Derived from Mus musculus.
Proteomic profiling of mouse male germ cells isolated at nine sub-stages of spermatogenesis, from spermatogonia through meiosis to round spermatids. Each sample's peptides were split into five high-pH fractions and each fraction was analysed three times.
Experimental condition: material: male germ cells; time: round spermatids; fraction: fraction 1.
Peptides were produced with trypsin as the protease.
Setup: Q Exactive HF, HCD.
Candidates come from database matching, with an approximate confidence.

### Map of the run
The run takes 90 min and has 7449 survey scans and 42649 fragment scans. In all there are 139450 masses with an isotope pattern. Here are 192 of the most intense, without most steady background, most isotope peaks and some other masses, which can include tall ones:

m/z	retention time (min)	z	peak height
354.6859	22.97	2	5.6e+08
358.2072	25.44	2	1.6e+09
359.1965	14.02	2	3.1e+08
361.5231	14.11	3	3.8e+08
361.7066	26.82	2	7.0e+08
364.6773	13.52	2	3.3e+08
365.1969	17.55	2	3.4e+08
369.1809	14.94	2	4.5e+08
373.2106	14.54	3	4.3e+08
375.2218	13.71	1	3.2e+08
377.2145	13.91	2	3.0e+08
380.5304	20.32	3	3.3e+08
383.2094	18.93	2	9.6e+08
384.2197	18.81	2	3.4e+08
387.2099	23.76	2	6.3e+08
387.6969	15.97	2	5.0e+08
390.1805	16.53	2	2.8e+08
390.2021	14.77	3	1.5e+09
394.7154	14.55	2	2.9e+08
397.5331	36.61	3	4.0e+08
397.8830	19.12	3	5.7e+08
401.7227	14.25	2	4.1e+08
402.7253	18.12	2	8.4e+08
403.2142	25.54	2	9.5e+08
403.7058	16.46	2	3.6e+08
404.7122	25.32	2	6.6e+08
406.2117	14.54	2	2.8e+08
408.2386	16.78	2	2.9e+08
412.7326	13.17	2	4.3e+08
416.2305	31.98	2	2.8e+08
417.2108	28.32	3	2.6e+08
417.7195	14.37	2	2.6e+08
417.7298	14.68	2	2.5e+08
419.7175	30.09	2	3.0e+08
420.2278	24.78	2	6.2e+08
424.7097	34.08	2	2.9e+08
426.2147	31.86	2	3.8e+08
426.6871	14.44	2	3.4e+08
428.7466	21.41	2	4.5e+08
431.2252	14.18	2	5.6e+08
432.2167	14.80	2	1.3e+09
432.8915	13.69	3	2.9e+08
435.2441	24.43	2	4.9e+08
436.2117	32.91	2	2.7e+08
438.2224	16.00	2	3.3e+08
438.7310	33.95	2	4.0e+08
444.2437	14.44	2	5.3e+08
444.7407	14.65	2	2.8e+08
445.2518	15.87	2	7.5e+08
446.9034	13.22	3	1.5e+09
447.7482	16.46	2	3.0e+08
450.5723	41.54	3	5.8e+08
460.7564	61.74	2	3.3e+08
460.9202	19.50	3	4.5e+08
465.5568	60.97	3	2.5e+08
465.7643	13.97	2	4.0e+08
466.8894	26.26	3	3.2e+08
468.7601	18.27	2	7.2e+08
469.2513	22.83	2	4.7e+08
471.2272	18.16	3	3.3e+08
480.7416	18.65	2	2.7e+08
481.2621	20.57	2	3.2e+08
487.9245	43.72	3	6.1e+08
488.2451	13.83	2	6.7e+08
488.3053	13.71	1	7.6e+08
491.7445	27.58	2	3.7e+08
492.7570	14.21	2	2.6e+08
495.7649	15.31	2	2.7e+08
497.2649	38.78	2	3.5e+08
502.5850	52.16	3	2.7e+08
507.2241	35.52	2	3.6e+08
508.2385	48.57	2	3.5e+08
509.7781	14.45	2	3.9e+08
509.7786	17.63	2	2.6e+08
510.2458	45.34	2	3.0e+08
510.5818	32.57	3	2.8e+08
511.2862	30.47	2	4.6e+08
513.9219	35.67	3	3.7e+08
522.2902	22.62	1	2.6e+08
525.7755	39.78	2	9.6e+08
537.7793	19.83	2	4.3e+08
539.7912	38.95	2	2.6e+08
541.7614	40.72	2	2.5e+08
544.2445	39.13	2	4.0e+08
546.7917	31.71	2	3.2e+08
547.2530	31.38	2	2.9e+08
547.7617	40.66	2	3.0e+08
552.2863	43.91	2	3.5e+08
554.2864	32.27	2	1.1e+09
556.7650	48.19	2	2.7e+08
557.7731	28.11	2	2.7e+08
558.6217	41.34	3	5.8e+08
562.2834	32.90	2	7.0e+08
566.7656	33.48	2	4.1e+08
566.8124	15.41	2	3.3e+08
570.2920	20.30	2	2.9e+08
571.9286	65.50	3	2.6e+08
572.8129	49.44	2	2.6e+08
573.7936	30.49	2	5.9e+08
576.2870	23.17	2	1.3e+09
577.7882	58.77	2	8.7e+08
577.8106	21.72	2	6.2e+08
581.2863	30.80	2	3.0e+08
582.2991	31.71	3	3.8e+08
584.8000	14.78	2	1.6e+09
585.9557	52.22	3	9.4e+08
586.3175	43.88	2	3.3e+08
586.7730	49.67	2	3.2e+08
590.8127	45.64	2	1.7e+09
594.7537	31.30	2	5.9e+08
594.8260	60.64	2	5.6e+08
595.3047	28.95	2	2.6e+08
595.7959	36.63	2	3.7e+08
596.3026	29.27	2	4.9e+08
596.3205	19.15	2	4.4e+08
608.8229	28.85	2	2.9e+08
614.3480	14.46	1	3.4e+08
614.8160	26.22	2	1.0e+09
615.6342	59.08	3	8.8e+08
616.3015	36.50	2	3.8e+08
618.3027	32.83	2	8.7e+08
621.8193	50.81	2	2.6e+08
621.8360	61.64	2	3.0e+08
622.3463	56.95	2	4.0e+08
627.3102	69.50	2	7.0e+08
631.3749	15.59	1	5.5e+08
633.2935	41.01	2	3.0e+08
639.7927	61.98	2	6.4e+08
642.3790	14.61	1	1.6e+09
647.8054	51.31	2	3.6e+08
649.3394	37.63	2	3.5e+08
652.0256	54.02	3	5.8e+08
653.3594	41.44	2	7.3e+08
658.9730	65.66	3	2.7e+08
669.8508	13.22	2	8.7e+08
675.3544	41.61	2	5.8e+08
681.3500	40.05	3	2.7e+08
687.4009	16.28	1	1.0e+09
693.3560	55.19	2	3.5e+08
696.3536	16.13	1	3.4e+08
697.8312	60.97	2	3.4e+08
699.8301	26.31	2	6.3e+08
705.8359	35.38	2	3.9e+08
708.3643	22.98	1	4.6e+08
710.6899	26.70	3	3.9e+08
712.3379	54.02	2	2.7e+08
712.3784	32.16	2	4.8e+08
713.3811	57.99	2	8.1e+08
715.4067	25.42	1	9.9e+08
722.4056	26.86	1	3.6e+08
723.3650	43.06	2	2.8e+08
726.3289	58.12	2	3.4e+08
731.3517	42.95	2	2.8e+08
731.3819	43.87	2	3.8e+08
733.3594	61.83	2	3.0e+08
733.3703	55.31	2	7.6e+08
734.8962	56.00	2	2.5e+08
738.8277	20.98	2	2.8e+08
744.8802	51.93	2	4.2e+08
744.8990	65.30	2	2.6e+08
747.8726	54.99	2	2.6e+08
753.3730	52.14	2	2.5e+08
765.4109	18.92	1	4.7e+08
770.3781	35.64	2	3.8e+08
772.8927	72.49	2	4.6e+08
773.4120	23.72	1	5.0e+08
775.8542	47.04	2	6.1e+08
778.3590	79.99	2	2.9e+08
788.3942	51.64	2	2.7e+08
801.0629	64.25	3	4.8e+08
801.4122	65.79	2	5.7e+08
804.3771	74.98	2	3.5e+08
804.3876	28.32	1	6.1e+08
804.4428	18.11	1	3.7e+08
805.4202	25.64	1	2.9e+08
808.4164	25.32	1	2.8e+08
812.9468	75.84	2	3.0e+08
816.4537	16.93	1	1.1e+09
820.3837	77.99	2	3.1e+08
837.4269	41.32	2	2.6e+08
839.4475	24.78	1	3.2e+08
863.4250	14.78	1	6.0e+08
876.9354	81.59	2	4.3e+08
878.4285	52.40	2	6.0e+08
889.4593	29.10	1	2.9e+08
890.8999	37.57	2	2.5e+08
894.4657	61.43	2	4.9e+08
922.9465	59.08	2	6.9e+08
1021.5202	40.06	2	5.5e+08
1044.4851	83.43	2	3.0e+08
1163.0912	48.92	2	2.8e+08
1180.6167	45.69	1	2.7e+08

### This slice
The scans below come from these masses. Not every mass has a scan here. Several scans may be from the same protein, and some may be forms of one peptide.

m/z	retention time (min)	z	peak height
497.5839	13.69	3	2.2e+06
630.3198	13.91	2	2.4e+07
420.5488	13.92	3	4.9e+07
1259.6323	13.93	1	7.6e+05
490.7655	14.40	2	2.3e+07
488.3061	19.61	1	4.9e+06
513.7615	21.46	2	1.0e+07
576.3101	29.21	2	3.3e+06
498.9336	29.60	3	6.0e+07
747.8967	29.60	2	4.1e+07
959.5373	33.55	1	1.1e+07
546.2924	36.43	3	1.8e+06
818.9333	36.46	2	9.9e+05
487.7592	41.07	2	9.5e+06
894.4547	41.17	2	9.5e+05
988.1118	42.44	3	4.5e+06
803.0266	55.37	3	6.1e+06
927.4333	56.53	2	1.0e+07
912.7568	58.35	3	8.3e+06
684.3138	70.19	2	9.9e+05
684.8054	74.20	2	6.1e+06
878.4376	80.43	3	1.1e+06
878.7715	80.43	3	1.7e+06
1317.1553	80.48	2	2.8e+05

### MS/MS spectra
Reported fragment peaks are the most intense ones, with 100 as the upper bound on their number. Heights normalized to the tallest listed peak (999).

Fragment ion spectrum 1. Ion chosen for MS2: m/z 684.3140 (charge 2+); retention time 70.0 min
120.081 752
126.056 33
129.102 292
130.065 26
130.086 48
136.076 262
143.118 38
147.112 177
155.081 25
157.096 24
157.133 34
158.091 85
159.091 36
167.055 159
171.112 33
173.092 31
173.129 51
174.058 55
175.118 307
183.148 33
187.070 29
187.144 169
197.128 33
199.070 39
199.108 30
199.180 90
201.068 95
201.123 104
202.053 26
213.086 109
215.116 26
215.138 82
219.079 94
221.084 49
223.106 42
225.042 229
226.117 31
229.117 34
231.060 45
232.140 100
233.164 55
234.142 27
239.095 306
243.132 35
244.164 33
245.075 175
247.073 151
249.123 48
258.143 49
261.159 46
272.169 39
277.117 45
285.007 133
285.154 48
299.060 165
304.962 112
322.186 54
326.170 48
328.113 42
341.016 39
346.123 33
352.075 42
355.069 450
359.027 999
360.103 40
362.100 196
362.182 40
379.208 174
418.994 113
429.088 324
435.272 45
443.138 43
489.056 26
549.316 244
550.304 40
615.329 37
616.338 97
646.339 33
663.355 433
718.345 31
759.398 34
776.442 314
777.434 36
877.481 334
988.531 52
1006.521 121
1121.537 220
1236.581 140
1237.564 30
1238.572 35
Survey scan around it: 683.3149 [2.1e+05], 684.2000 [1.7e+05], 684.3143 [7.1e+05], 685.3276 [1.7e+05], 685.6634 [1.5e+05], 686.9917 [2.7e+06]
Peaks accounted for:
y(1) 175.118
y(2) 232.140
y(3) 379.208
y(5) 549.316
y(6) 663.355
y(7) 776.442
y(8) 877.481
y(9) 1006.521
y(11) 1236.581
b(2) 247.073
b(3) 362.100
y(1)-NH3 158.091
y(2)-NH3 215.116
y(3)-NH3 362.182
a(2) 219.079
internal LNG 285.154
internal DET-H2O 328.113
internal DET 346.123
internal DDE 360.103
imm(F) 120.081
Proposed peptides:
* MDDETLNGLFGR (0.99)

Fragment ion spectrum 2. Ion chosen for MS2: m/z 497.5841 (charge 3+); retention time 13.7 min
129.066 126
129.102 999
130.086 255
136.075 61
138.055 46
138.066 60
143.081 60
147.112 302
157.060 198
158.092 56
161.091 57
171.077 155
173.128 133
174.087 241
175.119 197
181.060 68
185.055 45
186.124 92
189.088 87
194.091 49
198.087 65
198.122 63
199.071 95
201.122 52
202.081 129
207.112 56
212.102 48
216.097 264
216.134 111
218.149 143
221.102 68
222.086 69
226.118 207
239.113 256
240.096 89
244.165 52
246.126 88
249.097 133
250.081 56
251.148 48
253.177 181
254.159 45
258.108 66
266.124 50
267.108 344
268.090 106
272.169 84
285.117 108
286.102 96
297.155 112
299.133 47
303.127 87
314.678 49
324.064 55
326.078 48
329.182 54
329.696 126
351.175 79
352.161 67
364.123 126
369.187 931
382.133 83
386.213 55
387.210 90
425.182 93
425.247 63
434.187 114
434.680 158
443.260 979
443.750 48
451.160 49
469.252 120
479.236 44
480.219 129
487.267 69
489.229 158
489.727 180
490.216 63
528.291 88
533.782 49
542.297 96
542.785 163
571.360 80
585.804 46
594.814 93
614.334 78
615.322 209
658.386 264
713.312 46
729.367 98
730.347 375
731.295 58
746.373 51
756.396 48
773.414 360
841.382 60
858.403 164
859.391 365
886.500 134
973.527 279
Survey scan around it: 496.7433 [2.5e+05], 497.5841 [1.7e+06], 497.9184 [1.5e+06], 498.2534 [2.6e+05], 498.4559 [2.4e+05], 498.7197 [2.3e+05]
Peaks accounted for:
y(1) 147.112
y(2) 218.149
y(4) 443.260
y(5) 571.360
y(6) 658.386
y(6)++ 329.696
y(7) 773.414
y(7)++ 387.210
y(8) 886.500
y(8)++ 443.750
y(9) 973.527
y(9)++ 487.267
y(11)++ 594.814
b(2) 202.081
b(3) 303.127
y(1)-H2O 129.102
y(1)-NH3 130.086
y(2)-NH3 201.122
y(3)-NH3 329.182
y(4)-H2O 425.247
y(10)-NH3++ 542.785
y(11)-H2O++ 585.804
b(2)-NH3 185.055
b(3)-H2O 285.117
b(3)-NH3 286.102
a(2) 174.087
internal PQA 297.155
Proposed peptides:
* NSTSQSLDSKPQAK (0.99)

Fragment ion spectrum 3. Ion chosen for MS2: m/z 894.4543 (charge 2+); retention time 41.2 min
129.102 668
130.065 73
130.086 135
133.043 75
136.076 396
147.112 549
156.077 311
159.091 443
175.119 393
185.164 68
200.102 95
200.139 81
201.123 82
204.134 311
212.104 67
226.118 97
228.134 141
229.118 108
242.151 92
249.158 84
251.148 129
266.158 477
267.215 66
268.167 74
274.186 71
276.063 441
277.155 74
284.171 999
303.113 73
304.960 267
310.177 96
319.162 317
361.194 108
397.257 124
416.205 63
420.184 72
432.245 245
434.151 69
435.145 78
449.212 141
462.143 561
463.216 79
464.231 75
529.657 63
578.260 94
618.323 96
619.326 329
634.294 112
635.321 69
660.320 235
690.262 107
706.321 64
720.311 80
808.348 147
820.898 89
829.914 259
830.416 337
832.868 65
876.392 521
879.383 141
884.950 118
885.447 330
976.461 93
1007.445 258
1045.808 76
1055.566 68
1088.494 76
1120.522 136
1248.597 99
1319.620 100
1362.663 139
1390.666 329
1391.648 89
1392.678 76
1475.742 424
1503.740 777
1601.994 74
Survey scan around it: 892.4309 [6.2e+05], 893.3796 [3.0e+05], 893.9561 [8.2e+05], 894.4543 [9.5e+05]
Peaks accounted for:
y(1) 147.112
y(2) 284.171
y(3) 397.257
b(3) 449.212
b(4) 578.260
b(6) 808.348
b(7) 879.383
b(8) 1007.445
b(9) 1120.522
b(10) 1248.597
b(11) 1319.620
b(11)++ 660.320
b(12) 1390.666
b(13) 1503.740
b(14)++ 820.898
y(1)-H2O 129.102
y(1)-NH3 130.086
a(12) 1362.663
a(13) 1475.742
precursor-H2O++ 884.950
precursor-NH3++ 885.447
imm(Y) 136.076
Proposed peptides:
* RYEETEAQLQAALHK as its M+1 isotope (0.99)

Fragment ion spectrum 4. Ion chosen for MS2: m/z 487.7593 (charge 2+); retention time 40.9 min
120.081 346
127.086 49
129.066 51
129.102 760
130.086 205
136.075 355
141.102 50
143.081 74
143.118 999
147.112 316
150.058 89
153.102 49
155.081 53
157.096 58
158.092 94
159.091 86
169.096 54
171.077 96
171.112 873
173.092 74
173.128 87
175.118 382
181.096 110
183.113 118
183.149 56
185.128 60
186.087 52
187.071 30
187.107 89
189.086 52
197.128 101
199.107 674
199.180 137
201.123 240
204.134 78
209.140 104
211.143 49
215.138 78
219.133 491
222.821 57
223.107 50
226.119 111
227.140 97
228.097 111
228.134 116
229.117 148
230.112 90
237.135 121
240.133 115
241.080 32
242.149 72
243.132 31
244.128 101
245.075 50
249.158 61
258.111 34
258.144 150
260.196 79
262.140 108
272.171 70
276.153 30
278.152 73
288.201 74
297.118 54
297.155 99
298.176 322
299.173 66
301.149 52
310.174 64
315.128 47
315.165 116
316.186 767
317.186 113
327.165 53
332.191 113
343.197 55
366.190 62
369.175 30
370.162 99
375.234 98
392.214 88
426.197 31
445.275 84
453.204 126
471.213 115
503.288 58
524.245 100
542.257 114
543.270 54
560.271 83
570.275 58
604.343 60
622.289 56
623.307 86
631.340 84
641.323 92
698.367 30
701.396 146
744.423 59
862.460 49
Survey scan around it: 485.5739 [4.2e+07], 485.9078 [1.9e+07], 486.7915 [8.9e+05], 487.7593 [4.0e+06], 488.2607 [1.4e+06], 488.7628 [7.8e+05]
Peaks accounted for:
y(2) 219.133
y(3) 316.186
b(2) 171.112
b(3) 228.134
b(4) 315.165
b(7) 560.271
y(2)-H2O 201.123
y(3)-H2O 298.176
b(2)-H2O 153.102
b(4)-H2O 297.155
b(7)-H2O 542.257
b(8)-H2O 641.323
a(2) 143.118
internal VGS-H2O 226.119
internal VGS 244.128
Proposed peptides:
* AVGSTSGVPTV (0.99)

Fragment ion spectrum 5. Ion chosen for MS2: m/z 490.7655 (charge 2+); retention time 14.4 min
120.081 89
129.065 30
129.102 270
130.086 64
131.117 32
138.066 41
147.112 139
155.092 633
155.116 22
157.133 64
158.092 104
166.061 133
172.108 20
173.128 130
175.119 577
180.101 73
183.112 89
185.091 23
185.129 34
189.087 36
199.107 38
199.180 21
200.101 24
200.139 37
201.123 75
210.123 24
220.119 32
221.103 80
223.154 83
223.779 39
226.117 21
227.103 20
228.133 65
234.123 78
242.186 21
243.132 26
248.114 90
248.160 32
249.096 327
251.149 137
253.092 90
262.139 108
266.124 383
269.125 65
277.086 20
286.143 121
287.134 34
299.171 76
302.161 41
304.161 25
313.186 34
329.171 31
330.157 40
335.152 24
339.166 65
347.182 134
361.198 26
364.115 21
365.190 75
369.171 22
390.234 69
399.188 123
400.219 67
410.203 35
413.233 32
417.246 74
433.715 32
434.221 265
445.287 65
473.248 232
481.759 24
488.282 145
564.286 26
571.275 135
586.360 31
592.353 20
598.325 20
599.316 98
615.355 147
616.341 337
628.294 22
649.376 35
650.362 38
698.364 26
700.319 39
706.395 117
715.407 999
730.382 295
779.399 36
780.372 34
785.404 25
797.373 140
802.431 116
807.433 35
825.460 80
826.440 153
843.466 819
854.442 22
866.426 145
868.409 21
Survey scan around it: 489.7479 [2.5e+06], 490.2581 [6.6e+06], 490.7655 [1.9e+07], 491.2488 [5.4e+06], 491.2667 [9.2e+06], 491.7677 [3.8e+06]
Peaks accounted for:
y(1) 175.119
y(2) 304.161
y(3) 417.246
y(4) 488.282
y(5) 616.341
y(6) 715.407
y(7) 843.466
b(2) 266.124
b(3) 365.190
b(5) 564.286
y(1)-NH3 158.092
y(2)-NH3 287.134
y(3)-NH3 400.219
y(5)-H2O 598.325
y(5)-NH3 599.316
y(7)-H2O 825.460
y(7)-NH3 826.440
y(7)-H2O++ 413.233
b(2)-H2O 248.114
b(2)-NH3 249.096
b(3)-H2O 347.182
precursor-H2O++ 481.759
internal AL-CO 157.133
internal QA-CO 172.108
internal AL 185.129
internal QA 200.101
internal QV-CO 200.139
internal QV 228.133
internal LE 243.132
internal VQA 299.171
internal QAL 313.186
Proposed peptides:
* HQVQALER (0.99)

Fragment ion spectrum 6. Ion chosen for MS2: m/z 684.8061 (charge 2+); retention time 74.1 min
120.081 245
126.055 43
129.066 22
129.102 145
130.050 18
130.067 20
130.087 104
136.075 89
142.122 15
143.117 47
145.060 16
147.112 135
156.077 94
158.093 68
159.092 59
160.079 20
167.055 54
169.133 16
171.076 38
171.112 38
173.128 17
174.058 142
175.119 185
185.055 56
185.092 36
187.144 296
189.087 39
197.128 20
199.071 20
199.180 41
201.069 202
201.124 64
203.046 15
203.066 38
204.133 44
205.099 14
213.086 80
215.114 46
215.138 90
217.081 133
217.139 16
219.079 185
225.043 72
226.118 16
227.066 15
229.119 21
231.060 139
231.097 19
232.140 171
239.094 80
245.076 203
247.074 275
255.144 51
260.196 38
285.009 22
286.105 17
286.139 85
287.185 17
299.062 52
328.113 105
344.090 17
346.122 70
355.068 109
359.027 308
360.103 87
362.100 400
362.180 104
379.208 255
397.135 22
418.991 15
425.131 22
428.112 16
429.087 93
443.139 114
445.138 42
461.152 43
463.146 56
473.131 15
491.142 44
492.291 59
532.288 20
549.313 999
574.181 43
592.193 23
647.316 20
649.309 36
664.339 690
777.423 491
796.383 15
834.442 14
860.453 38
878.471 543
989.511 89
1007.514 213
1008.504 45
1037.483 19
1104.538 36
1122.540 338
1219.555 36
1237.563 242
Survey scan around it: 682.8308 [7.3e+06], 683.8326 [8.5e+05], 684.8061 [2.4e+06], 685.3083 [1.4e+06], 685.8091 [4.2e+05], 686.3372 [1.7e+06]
Compared with scan 1, this peptide measures about 0.98 Da heavier. Shared peaks include that scan's b(2), b(3), y(1), y(2), y(3) and y(5). Moved by the same mass: that scan's y(6) to 664.339, y(7) to 777.423, y(8) to 878.471, y(9) to 1007.514, y(11) to 1237.563.
Peaks accounted for:
y(1) 175.119
y(2) 232.140
y(3) 379.208
y(4) 492.291
y(5) 549.313
y(6) 664.339
y(7) 777.423
y(8) 878.471
y(9) 1007.514
y(10) 1122.540
y(11) 1237.563
b(2) 247.074
b(3) 362.100
b(4) 491.142
b(5) 592.193
y(1)-NH3 158.093
y(2)-NH3 215.114
y(3)-NH3 362.180
y(5)-NH3 532.288
y(6)-NH3 647.316
y(8)-H2O 860.453
y(9)-H2O 989.511
y(10)-H2O 1104.538
y(11)-H2O 1219.555
b(3)-H2O 344.090
b(4)-H2O 473.131
b(5)-H2O 574.181
a(2) 219.079
a(4) 463.146
internal GL-CO 143.117
internal GL 171.112
internal TL-CO 187.144
internal TL-H2O 197.128
internal LN[Deamidated]-CO 201.124
internal DD-CO 203.066
internal ET-H2O 213.086
internal TL 215.138
internal DE-CO 217.081
internal DE-H2O 227.066
internal LN[Deamidated] 229.119
internal DD 231.060
internal ET 231.097
internal DE 245.076
internal LN[Deamidated]G 286.139
internal DET-H2O 328.113
internal DET 346.122
internal DDE 360.103
internal DDET 461.152
imm(F) 120.081
Proposed peptides:
* MDDETLN[Deamidated]GLFGR (0.99)

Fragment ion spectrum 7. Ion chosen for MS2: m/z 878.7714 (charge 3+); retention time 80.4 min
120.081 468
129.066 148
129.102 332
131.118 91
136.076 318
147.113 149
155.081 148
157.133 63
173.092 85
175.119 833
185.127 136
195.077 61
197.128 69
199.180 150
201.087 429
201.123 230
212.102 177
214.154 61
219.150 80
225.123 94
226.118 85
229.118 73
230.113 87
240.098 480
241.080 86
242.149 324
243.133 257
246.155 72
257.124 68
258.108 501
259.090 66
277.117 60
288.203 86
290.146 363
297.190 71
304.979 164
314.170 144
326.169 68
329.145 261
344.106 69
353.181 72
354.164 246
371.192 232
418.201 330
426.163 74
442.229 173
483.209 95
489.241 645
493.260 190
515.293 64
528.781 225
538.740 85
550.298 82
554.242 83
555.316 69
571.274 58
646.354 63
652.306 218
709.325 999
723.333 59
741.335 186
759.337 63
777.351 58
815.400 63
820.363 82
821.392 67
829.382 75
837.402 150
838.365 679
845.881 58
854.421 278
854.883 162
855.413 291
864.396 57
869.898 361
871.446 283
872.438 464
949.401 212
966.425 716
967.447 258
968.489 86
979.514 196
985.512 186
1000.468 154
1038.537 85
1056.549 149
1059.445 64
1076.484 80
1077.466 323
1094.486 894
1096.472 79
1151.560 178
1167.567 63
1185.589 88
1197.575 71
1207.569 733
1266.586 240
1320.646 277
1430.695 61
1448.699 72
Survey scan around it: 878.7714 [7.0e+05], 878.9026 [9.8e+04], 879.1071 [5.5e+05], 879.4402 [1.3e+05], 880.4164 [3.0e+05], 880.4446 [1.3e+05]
Peaks accounted for:
y(1) 175.119
y(2) 290.146
y(3) 418.201
y(4) 489.241
y(5) 652.306
y(6) 709.325
y(7) 838.365
y(8) 966.425
y(9) 1094.486
y(10) 1207.569
y(11) 1320.646
y(12) 1448.699
b(2) 258.108
b(3) 371.192
b(5) 571.274
b(7) 759.337
b(8) 872.438
b(9) 985.512
b(10) 1056.549
b(11) 1185.589
y(7)-H2O 820.363
y(8)-NH3 949.401
y(9)-H2O 1076.484
y(9)-NH3 1077.466
y(9)-H2O++ 538.740
y(12)-H2O 1430.695
b(2)-H2O 240.098
b(2)-NH3 241.080
b(3)-H2O 353.181
b(3)-NH3 354.164
b(4)-NH3 483.209
b(5)-NH3 554.242
b(7)-H2O 741.335
b(8)-H2O 854.421
b(8)-NH3 855.413
b(9)-NH3 968.489
b(10)-H2O 1038.537
b(11)-H2O 1167.567
a(2) 230.113
internal AT-H2O 155.081
internal LA-CO 157.133
internal AT 173.092
internal LA 185.127
internal EA 201.087
internal SL 201.123
internal QL-CO 214.154
internal EL-H2O 225.123
internal QL 242.149
internal EL 243.133
internal QQ 257.124
internal LEA 314.170
internal AEQ 329.145
internal LAEQ 442.229
imm(Y) 136.076
Proposed peptides:
* QELEATSLLAEQLLQQEGYAQDR as its M+1 isotope (0.99)

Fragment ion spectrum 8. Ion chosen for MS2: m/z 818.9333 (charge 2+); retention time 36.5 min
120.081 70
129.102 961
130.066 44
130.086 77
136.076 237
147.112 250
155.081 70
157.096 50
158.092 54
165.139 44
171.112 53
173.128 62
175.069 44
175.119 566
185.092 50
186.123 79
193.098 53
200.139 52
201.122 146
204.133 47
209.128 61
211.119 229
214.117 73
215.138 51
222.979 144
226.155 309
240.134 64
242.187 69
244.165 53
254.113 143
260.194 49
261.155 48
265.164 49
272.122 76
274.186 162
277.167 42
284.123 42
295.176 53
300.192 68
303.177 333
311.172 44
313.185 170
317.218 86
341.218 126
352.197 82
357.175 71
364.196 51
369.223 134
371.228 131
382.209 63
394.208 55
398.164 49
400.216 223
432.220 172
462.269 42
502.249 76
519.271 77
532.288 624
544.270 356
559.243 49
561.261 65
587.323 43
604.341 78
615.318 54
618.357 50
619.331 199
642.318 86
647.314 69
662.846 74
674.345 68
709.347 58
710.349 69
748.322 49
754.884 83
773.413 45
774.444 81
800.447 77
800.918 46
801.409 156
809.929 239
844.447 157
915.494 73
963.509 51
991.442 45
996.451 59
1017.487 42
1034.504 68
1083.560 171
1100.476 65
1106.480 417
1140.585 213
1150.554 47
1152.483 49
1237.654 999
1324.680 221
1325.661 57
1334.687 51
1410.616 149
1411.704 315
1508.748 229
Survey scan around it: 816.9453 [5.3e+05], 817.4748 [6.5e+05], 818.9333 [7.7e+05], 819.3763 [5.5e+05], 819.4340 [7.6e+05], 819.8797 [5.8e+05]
Peaks accounted for:
y(1) 175.119
y(2) 303.177
y(3) 432.220
y(4) 561.261
y(5) 674.345
y(6) 773.413
y(7) 844.447
y(8) 915.494
y(10) 1083.560
y(11) 1140.585
y(12) 1237.654
y(12)++ 619.331
y(13) 1324.680
y(13)++ 662.846
y(14) 1411.704
y(15) 1508.748
y(15)++ 754.884
b(2) 226.155
b(3) 313.185
b(4) 400.216
b(11) 963.509
b(14) 1334.687
y(1)-NH3 158.092
b(2)-NH3 209.128
b(3)-H2O 295.176
b(4)-H2O 382.209
precursor-H2O++ 809.929
internal PG 155.081
internal PS-CO 157.096
internal AV 171.112
internal SS 175.069
internal PS 185.092
internal AAA 214.117
internal PAA 240.134
internal PSS-H2O 254.113
internal PSS 272.122
internal PAAA 311.172
internal PGPAA 394.208
Proposed peptides:
* KPSSPGPAAAVLEEQR (0.99)

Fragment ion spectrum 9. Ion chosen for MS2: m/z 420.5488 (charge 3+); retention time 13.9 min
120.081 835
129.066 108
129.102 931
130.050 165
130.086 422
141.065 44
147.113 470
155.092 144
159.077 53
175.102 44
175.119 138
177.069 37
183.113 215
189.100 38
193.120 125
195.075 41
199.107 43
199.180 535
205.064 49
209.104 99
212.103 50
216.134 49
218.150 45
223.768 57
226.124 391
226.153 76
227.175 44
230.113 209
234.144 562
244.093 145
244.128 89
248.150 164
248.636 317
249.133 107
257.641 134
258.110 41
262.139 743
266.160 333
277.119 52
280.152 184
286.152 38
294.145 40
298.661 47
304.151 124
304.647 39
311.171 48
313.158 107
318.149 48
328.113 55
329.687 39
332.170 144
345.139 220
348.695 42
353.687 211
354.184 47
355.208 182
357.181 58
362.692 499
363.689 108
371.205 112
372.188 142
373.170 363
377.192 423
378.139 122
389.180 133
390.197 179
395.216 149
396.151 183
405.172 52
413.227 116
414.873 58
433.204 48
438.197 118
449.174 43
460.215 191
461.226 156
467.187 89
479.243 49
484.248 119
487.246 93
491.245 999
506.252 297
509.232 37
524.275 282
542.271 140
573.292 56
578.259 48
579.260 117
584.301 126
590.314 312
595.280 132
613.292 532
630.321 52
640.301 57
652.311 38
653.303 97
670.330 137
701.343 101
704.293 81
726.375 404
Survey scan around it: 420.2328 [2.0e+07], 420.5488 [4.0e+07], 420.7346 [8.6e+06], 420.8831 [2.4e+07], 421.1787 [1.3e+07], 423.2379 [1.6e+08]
Peaks accounted for:
y(1) 147.113
y(2) 262.139
y(3) 390.197
y(4) 491.245
y(5) 590.314
b(2) 266.160
b(3) 413.227
b(4) 542.271
b(5) 670.330
y(1)-H2O 129.102
y(1)-NH3 130.086
y(2)-H2O 244.128
y(3)-H2O 372.188
y(3)-NH3 373.170
y(5)-NH3 573.292
y(6)-NH3 701.343
b(2)-H2O 248.150
b(2)-NH3 249.133
b(3)-H2O 395.216
b(5)-NH3 653.303
precursor-NH3+++ 414.873
precursor++ 630.321
internal TQD 345.139
imm(F) 120.081
Proposed peptides:
* HKFEQVTQDK (0.99)
Probable second peptide in the scan: LLEEHAK, charge 2, m/z 420.23; its peaks: y(2) 218.150, b(2) 227.175, y(3) 355.208, y(4) 484.248, y(5) 613.292, y(6) 726.375

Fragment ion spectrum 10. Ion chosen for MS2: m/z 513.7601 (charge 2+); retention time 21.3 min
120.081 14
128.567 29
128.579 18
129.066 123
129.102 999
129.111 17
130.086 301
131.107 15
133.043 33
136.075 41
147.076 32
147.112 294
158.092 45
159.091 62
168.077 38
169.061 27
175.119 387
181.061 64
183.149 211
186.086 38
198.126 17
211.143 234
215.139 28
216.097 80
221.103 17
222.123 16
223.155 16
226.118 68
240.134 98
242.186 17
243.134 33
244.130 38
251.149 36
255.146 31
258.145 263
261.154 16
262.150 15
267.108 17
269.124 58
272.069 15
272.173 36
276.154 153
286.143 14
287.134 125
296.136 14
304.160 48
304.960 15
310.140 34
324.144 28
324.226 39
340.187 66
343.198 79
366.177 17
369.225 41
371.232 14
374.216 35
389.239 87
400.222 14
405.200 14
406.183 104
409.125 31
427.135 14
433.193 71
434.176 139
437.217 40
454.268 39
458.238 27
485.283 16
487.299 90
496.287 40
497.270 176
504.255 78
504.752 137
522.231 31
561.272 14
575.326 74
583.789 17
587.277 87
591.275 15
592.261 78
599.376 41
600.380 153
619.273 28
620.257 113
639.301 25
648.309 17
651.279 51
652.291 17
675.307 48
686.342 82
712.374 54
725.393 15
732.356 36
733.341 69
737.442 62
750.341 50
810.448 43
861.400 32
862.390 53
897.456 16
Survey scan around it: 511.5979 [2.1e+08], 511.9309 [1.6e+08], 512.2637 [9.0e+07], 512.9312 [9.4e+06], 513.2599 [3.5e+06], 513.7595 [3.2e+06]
Peaks accounted for:
y(1) 175.119
y(3) 374.216
y(4) 487.299
y(5) 600.380
y(6) 737.442
y(6)++ 369.225
y(7) 897.456
b(3) 427.135
y(1)-NH3 158.092
b(2)-H2O 272.069
b(3)-H2O 409.125
precursor-H2O++ 504.752
imm(C(cam)) 133.043
Proposed peptides:
* EC[Carbamidomethyl]HLLQAR (0.90)
* QGQHWLEK as its M+1 isotope (0.05)

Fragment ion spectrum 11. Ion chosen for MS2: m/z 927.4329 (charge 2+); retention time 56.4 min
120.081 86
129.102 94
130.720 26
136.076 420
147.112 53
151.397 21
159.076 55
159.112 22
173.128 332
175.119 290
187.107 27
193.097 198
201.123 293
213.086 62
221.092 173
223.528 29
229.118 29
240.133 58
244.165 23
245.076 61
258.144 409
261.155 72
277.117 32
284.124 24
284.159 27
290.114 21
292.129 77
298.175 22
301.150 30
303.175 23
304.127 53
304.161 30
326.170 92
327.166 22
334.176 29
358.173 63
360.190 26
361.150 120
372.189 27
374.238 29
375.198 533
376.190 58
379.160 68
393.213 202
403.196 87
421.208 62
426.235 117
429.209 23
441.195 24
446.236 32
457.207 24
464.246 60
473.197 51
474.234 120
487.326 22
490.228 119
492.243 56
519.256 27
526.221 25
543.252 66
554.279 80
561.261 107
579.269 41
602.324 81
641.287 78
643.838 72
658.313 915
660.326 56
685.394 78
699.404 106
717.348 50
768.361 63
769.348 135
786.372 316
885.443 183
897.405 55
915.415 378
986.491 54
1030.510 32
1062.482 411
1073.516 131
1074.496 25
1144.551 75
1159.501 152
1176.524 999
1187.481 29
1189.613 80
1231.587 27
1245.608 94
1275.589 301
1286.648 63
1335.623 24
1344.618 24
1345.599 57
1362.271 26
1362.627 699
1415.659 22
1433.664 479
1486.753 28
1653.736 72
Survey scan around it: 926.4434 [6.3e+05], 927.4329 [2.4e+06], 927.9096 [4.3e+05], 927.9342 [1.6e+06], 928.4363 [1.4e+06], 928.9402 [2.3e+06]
Peaks accounted for:
y(1) 175.119
y(2) 304.161
y(3) 375.198
y(4) 490.228
y(5) 561.261
y(6) 658.313
y(7) 786.372
y(8) 915.415
y(9) 1062.482
y(10) 1176.524
y(11) 1275.589
y(12) 1362.627
y(13) 1433.664
y(15) 1653.736
b(2) 201.123
b(3) 258.144
b(4) 421.208
b(5) 492.243
y(3)-NH3 358.173
y(4)-NH3 473.197
y(5)-H2O 543.252
y(6)-NH3 641.287
y(7)-H2O 768.361
y(7)-NH3 769.348
y(8)-H2O 897.405
y(10)-NH3 1159.501
y(12)-H2O 1344.618
y(12)-NH3 1345.599
y(13)-H2O 1415.659
b(3)-H2O 240.133
b(4)-H2O 403.196
b(5)-H2O 474.234
a(2) 173.128
a(4) 393.213
a(5) 464.246
internal AS 159.076
internal SV-CO 159.112
internal SV 187.107
internal GY-CO 193.097
internal GY 221.092
internal FE 277.117
internal PAD 284.124
internal GYA 292.129
internal SVN 301.150
internal LGY 334.176
internal ASVN 372.189
internal GYAS 379.160
imm(F) 120.081
imm(Y) 136.076
Proposed peptides:
* SLGYASVNFEQPADAER (0.99)
Probable second peptide in the scan: SMDEFTASTPADLGEAGR, charge 2, m/z 927.91; its peaks: y(3) 303.175, y(6) 602.324, y(7) 717.348, y(9) 885.443, y(10) 986.491, y(11) 1073.516, y(12) 1144.551, y(13) 1245.608

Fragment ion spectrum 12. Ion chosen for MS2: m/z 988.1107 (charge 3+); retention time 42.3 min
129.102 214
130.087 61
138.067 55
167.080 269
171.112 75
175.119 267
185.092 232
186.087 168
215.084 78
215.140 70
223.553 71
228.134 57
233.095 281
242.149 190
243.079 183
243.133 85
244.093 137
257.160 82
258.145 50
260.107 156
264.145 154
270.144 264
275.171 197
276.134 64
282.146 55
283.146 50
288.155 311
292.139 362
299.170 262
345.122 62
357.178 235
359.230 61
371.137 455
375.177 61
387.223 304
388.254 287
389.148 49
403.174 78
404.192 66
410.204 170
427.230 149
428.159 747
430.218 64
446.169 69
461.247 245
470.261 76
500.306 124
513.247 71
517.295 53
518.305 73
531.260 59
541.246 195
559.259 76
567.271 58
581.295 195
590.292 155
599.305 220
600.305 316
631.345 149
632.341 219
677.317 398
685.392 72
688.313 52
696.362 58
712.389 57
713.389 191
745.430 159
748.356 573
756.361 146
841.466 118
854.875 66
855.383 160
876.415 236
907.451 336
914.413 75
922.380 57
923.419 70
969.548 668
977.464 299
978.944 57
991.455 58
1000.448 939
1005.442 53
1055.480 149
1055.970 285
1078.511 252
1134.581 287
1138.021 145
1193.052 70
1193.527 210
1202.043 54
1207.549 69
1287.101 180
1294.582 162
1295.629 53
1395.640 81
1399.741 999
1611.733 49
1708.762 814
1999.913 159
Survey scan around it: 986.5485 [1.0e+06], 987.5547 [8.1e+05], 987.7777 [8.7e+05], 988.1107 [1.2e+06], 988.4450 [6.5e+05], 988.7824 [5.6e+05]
Peaks accounted for:
y(1) 175.119
y(4) 461.247
y(5) 590.292
y(6) 677.317
y(7) 748.356
y(8) 876.415
y(9) 977.464
y(10) 1078.511
y(11) 1207.549
y(12) 1294.582
y(13) 1395.640
y(15) 1611.733
y(16) 1708.762
y(16)++ 854.875
y(17)++ 923.419
y(19) 1999.913
y(19)++ 1000.448
y(21)++ 1138.021
y(22)++ 1202.043
y(24)++ 1287.101
b(3) 389.148
b(4) 446.169
b(5) 559.259
y(17)-H2O++ 914.413
y(19)-H2O++ 991.455
y(20)-H2O++ 1055.480
y(20)-NH3++ 1055.970
y(22)-H2O++ 1193.052
y(22)-NH3++ 1193.527
b(2)-H2O 243.079
b(3)-H2O 371.137
b(4)-H2O 428.159
b(5)-H2O 541.246
a(2) 233.095
a(5) 531.260
internal PS-H2O 167.080
internal GL 171.112
internal PS 185.092
internal QG 186.087
internal LQ 242.149
internal MQ 260.107
internal QF 276.134
internal PGH 292.139
internal QGL 299.170
internal QFQ 404.192
internal QGLQ 427.230
y(16)++ 13C 855.383
Proposed peptides:
* EMQGLQFQPGHPSETSETTQASESQAR as its M+1 isotope (0.99)

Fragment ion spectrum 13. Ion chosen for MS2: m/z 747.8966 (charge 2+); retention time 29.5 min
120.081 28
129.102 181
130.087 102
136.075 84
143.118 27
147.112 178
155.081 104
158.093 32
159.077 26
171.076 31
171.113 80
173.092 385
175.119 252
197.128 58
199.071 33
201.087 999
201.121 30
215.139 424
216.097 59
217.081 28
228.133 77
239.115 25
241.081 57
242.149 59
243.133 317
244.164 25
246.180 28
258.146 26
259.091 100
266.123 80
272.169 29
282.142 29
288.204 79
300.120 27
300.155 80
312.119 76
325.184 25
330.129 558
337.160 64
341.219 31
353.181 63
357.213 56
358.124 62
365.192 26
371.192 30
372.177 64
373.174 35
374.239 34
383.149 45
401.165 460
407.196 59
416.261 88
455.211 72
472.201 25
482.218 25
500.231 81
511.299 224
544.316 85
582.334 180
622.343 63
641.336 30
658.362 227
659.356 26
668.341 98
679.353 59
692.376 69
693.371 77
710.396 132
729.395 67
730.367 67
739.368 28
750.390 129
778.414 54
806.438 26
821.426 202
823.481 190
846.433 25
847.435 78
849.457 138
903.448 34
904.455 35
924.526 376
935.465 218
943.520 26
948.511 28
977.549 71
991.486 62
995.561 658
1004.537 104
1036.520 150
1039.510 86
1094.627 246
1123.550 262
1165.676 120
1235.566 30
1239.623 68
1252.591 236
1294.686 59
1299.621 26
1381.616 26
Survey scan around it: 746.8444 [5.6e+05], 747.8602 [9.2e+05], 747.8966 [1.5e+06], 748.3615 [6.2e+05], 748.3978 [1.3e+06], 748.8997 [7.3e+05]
Peaks accounted for:
y(1) 147.112
y(2) 246.180
y(3) 374.239
y(4) 511.299
y(5) 582.334
y(6) 710.396
y(7) 823.481
y(8) 924.526
y(9) 995.561
y(10) 1094.627
y(11) 1165.676
b(2) 201.087
b(3) 330.129
b(4) 401.165
b(5) 500.231
y(1)-H2O 129.102
y(1)-NH3 130.087
y(3)-NH3 357.213
y(6)-NH3 693.371
y(9)-H2O 977.549
b(3)-H2O 312.119
b(4)-H2O 383.149
b(5)-H2O 482.218
a(2) 173.092
a(4) 373.174
internal AV-CO 143.118
internal AV 171.113
internal TL-H2O 197.128
internal TL 215.139
internal QV 228.133
internal EE-H2O 241.081
internal LQ 242.149
internal EE 259.091
internal HQ 266.123
internal EAV-H2O 282.142
internal EAV 300.155
internal QAH 337.160
internal HQV 365.192
internal EAVA 371.192
Proposed peptides:
* AEEAVATLQAHQVK (0.99)
Probable second peptide in the scan: LEESTNYNQQLR, charge 2, m/z 747.86; its peaks: y(1) 175.119, b(2) 243.133, y(2) 288.204, b(3) 372.177, y(3) 416.261, y(4) 544.316, y(5) 658.362, y(6) 821.426, y(7) 935.465, y(8) 1036.520, y(9) 1123.550, y(10) 1252.591

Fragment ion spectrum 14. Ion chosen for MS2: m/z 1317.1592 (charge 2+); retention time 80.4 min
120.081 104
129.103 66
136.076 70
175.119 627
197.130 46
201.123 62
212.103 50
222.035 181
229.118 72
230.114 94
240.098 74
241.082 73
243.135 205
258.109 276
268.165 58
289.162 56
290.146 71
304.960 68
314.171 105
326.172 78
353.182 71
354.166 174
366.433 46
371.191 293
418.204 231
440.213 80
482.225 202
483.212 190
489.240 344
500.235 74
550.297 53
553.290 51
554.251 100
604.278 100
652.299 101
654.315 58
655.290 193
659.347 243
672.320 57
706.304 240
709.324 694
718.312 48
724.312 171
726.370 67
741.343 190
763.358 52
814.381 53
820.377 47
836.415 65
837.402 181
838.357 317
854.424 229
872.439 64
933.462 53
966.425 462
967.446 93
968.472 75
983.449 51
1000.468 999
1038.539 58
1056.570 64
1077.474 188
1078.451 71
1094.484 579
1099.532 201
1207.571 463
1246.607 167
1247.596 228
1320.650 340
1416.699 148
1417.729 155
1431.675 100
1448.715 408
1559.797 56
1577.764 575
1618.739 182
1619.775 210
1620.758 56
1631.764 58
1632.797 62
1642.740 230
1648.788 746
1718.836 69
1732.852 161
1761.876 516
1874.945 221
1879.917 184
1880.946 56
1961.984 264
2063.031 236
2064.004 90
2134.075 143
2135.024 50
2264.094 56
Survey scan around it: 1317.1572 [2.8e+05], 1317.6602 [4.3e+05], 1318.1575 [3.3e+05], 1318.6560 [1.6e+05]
Peaks accounted for:
y(1) 175.119
y(2) 290.146
y(3) 418.204
y(4) 489.240
y(5) 652.299
y(6) 709.324
y(7) 838.357
y(8) 966.425
y(9) 1094.484
y(10) 1207.571
y(11) 1320.650
y(12) 1448.715
y(13) 1577.764
y(14) 1648.788
y(15) 1761.876
y(16) 1874.945
y(17) 1961.984
y(18) 2063.031
y(19) 2134.075
b(2) 258.109
b(3) 371.191
b(4) 500.235
b(6) 672.320
b(8) 872.439
b(10) 1056.570
y(12)-NH3 1431.675
y(14)-NH3 1631.764
b(2)-H2O 240.098
b(2)-NH3 241.082
b(3)-H2O 353.182
b(3)-NH3 354.166
b(4)-H2O 482.225
b(4)-NH3 483.212
b(5)-NH3 554.251
b(6)-H2O 654.315
b(6)-NH3 655.290
b(7)-H2O 741.343
b(8)-H2O 854.424
b(10)-H2O 1038.539
a(2) 230.114
internal EL 243.135
internal LEA 314.171
imm(Y) 136.076
Proposed peptides:
* QELEATSLLAEQLLQQEGYAQDR (0.90)
Probable second peptide in the scan: VTSTDSYFLSDGLFVPEDQLENR, charge 2, m/z 1316.62; its peaks: b(2) 201.123, y(2) 289.162, y(5) 659.347, y(8) 1000.468, y(9) 1099.532, y(10) 1246.607

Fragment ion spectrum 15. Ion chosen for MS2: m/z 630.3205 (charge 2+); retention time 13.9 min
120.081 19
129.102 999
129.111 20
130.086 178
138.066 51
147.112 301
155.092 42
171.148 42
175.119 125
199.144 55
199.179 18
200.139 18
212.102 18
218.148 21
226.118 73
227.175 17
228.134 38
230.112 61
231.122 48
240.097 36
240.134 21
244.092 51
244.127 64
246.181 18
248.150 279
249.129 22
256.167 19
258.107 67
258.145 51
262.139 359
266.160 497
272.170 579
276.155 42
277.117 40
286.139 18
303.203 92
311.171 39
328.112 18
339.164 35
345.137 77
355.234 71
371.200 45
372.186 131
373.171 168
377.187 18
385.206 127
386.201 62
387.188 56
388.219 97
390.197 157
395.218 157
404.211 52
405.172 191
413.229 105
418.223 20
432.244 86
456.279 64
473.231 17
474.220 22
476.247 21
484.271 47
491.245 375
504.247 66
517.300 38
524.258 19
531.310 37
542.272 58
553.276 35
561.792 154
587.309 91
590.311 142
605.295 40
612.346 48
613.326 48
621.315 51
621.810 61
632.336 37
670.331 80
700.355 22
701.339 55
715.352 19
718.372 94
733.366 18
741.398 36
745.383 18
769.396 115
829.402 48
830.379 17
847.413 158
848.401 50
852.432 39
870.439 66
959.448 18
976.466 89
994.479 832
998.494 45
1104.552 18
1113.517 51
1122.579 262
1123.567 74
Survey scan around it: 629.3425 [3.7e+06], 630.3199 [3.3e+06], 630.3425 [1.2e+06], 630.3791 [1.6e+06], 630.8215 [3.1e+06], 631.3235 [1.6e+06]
The same neutral mass as scan 9, at another charge and at about the same time. Recurring here: that scan's b(3), b(4), b(5), y(1), y(2), y(3), y(4) and y(5).
Peaks accounted for:
y(1) 147.112
y(2) 262.139
y(3) 390.197
y(4) 491.245
y(5) 590.311
y(6) 718.372
y(7) 847.413
y(8) 994.479
y(9) 1122.579
y(9)++ 561.792
b(2) 266.160
b(3) 413.229
b(4) 542.272
b(5) 670.331
b(6) 769.396
b(6)++ 385.206
b(7) 870.439
b(8) 998.494
b(9) 1113.517
y(1)-H2O 129.102
y(1)-NH3 130.086
y(2)-H2O 244.127
y(3)-H2O 372.186
y(3)-NH3 373.171
y(4)-H2O 473.231
y(4)-NH3 474.220
y(6)-H2O 700.355
y(6)-NH3 701.339
y(7)-H2O 829.402
y(7)-NH3 830.379
y(8)-H2O 976.466
y(9)-H2O 1104.552
y(9)-NH3++ 553.276
b(2)-H2O 248.150
b(3)-H2O 395.218
b(4)-H2O 524.258
b(7)-H2O 852.432
a(6) 741.398
precursor-H2O++ 621.315
precursor-NH3++ 621.810
internal QV-CO 200.139
internal TQ-H2O 212.102
internal QV 228.134
internal TQ 230.112
internal EQ-H2O 240.097
internal QD 244.092
internal EQ 258.107
internal FE 277.117
internal TQD 345.137
internal FEQ 405.172
internal FEQV 504.247
imm(F) 120.081
Proposed peptides:
* HKFEQVTQDK (0.99)

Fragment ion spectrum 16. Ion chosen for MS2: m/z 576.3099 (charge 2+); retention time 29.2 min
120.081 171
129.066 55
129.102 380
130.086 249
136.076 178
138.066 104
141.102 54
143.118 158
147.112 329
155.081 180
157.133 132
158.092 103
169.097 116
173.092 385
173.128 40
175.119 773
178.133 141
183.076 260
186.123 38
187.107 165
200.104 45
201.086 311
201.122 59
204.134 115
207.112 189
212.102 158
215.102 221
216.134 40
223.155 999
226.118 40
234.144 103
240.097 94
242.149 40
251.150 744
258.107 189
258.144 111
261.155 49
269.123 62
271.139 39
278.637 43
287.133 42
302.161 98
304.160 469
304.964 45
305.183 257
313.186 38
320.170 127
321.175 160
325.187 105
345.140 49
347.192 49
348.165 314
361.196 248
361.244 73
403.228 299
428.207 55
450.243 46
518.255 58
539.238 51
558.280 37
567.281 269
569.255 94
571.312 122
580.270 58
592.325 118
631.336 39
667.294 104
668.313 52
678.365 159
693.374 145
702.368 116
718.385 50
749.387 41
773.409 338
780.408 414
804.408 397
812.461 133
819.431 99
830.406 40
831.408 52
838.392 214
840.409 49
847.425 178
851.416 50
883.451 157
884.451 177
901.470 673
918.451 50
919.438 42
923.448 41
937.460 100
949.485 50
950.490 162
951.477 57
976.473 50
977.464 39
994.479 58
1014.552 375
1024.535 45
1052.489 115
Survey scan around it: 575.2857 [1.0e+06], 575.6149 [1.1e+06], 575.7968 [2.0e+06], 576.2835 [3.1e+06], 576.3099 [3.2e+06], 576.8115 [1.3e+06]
Peaks accounted for:
y(1) 175.119
y(2) 304.160
y(3) 403.228
y(4) 518.255
y(5) 631.336
y(6) 702.368
y(7) 773.409
y(8) 901.470
y(9) 1014.552
b(2) 251.150
b(4) 450.243
b(7) 749.387
y(1)-NH3 158.092
y(2)-NH3 287.133
y(8)-H2O 883.451
y(8)-NH3 884.451
b(3)-H2O 361.196
a(2) 223.155
internal QAA 271.139
internal LQA 313.186
Proposed peptides:
* HLQAALDVER (0.99)

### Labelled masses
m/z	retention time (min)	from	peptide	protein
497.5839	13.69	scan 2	NSTSQSLDSKPQAK	Rimbp3
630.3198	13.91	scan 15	HKFEQVTQDK	Pabpc2
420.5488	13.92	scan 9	HKFEQVTQDK	Pabpc2
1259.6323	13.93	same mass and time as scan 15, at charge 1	HKFEQVTQDK	Pabpc2
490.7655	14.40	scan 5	HQVQALER	Rimbp3
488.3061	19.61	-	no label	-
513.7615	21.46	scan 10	EC[Carbamidomethyl]HLLQAR	Rimbp3
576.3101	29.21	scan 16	HLQAALDVER	Rimbp3
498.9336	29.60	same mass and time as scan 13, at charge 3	AEEAVATLQAHQVK	Pabpc2
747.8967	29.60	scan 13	AEEAVATLQAHQVK	Pabpc2
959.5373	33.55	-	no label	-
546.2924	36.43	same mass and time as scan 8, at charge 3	KPSSPGPAAAVLEEQR	Rimbp3
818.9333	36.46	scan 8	KPSSPGPAAAVLEEQR	Rimbp3
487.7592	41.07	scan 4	AVGSTSGVPTV	Pabpc2
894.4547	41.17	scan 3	RYEETEAQLQAALHK as its M+1 isotope	Rimbp3
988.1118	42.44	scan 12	EMQGLQFQPGHPSETSETTQASESQAR as its M+1 isotope	Rimbp3
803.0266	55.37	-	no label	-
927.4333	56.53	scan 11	SLGYASVNFEQPADAER	Pabpc2
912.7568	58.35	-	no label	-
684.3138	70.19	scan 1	MDDETLNGLFGR	Pabpc2
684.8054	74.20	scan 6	MDDETLN[Deamidated]GLFGR	Pabpc2
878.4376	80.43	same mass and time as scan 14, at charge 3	QELEATSLLAEQLLQQEGYAQDR	Rimbp3
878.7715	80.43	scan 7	QELEATSLLAEQLLQQEGYAQDR as its M+1 isotope	Rimbp3
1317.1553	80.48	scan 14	QELEATSLLAEQLLQQEGYAQDR	Rimbp3

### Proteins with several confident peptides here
- Scans 1, 4, 6, 9, 11, 13 and 15: 5 peptides of Polyadenylate-binding protein (Pabpc2, Q62029). These scans cover residues 51-67, 202-213, 278-287, 599-612 and 618-628 of its 628 residues.
- Scans 2, 3, 5, 7, 8, 10, 12, 14 and 16: 8 peptides of RIMS-binding protein 3 (Rimbp3, Q3V0F0). These scans cover residues 18-33, 190-199, 475-482, 551-558, 580-594, 633-655, 676-702 and 753-766 of its 1606 residues.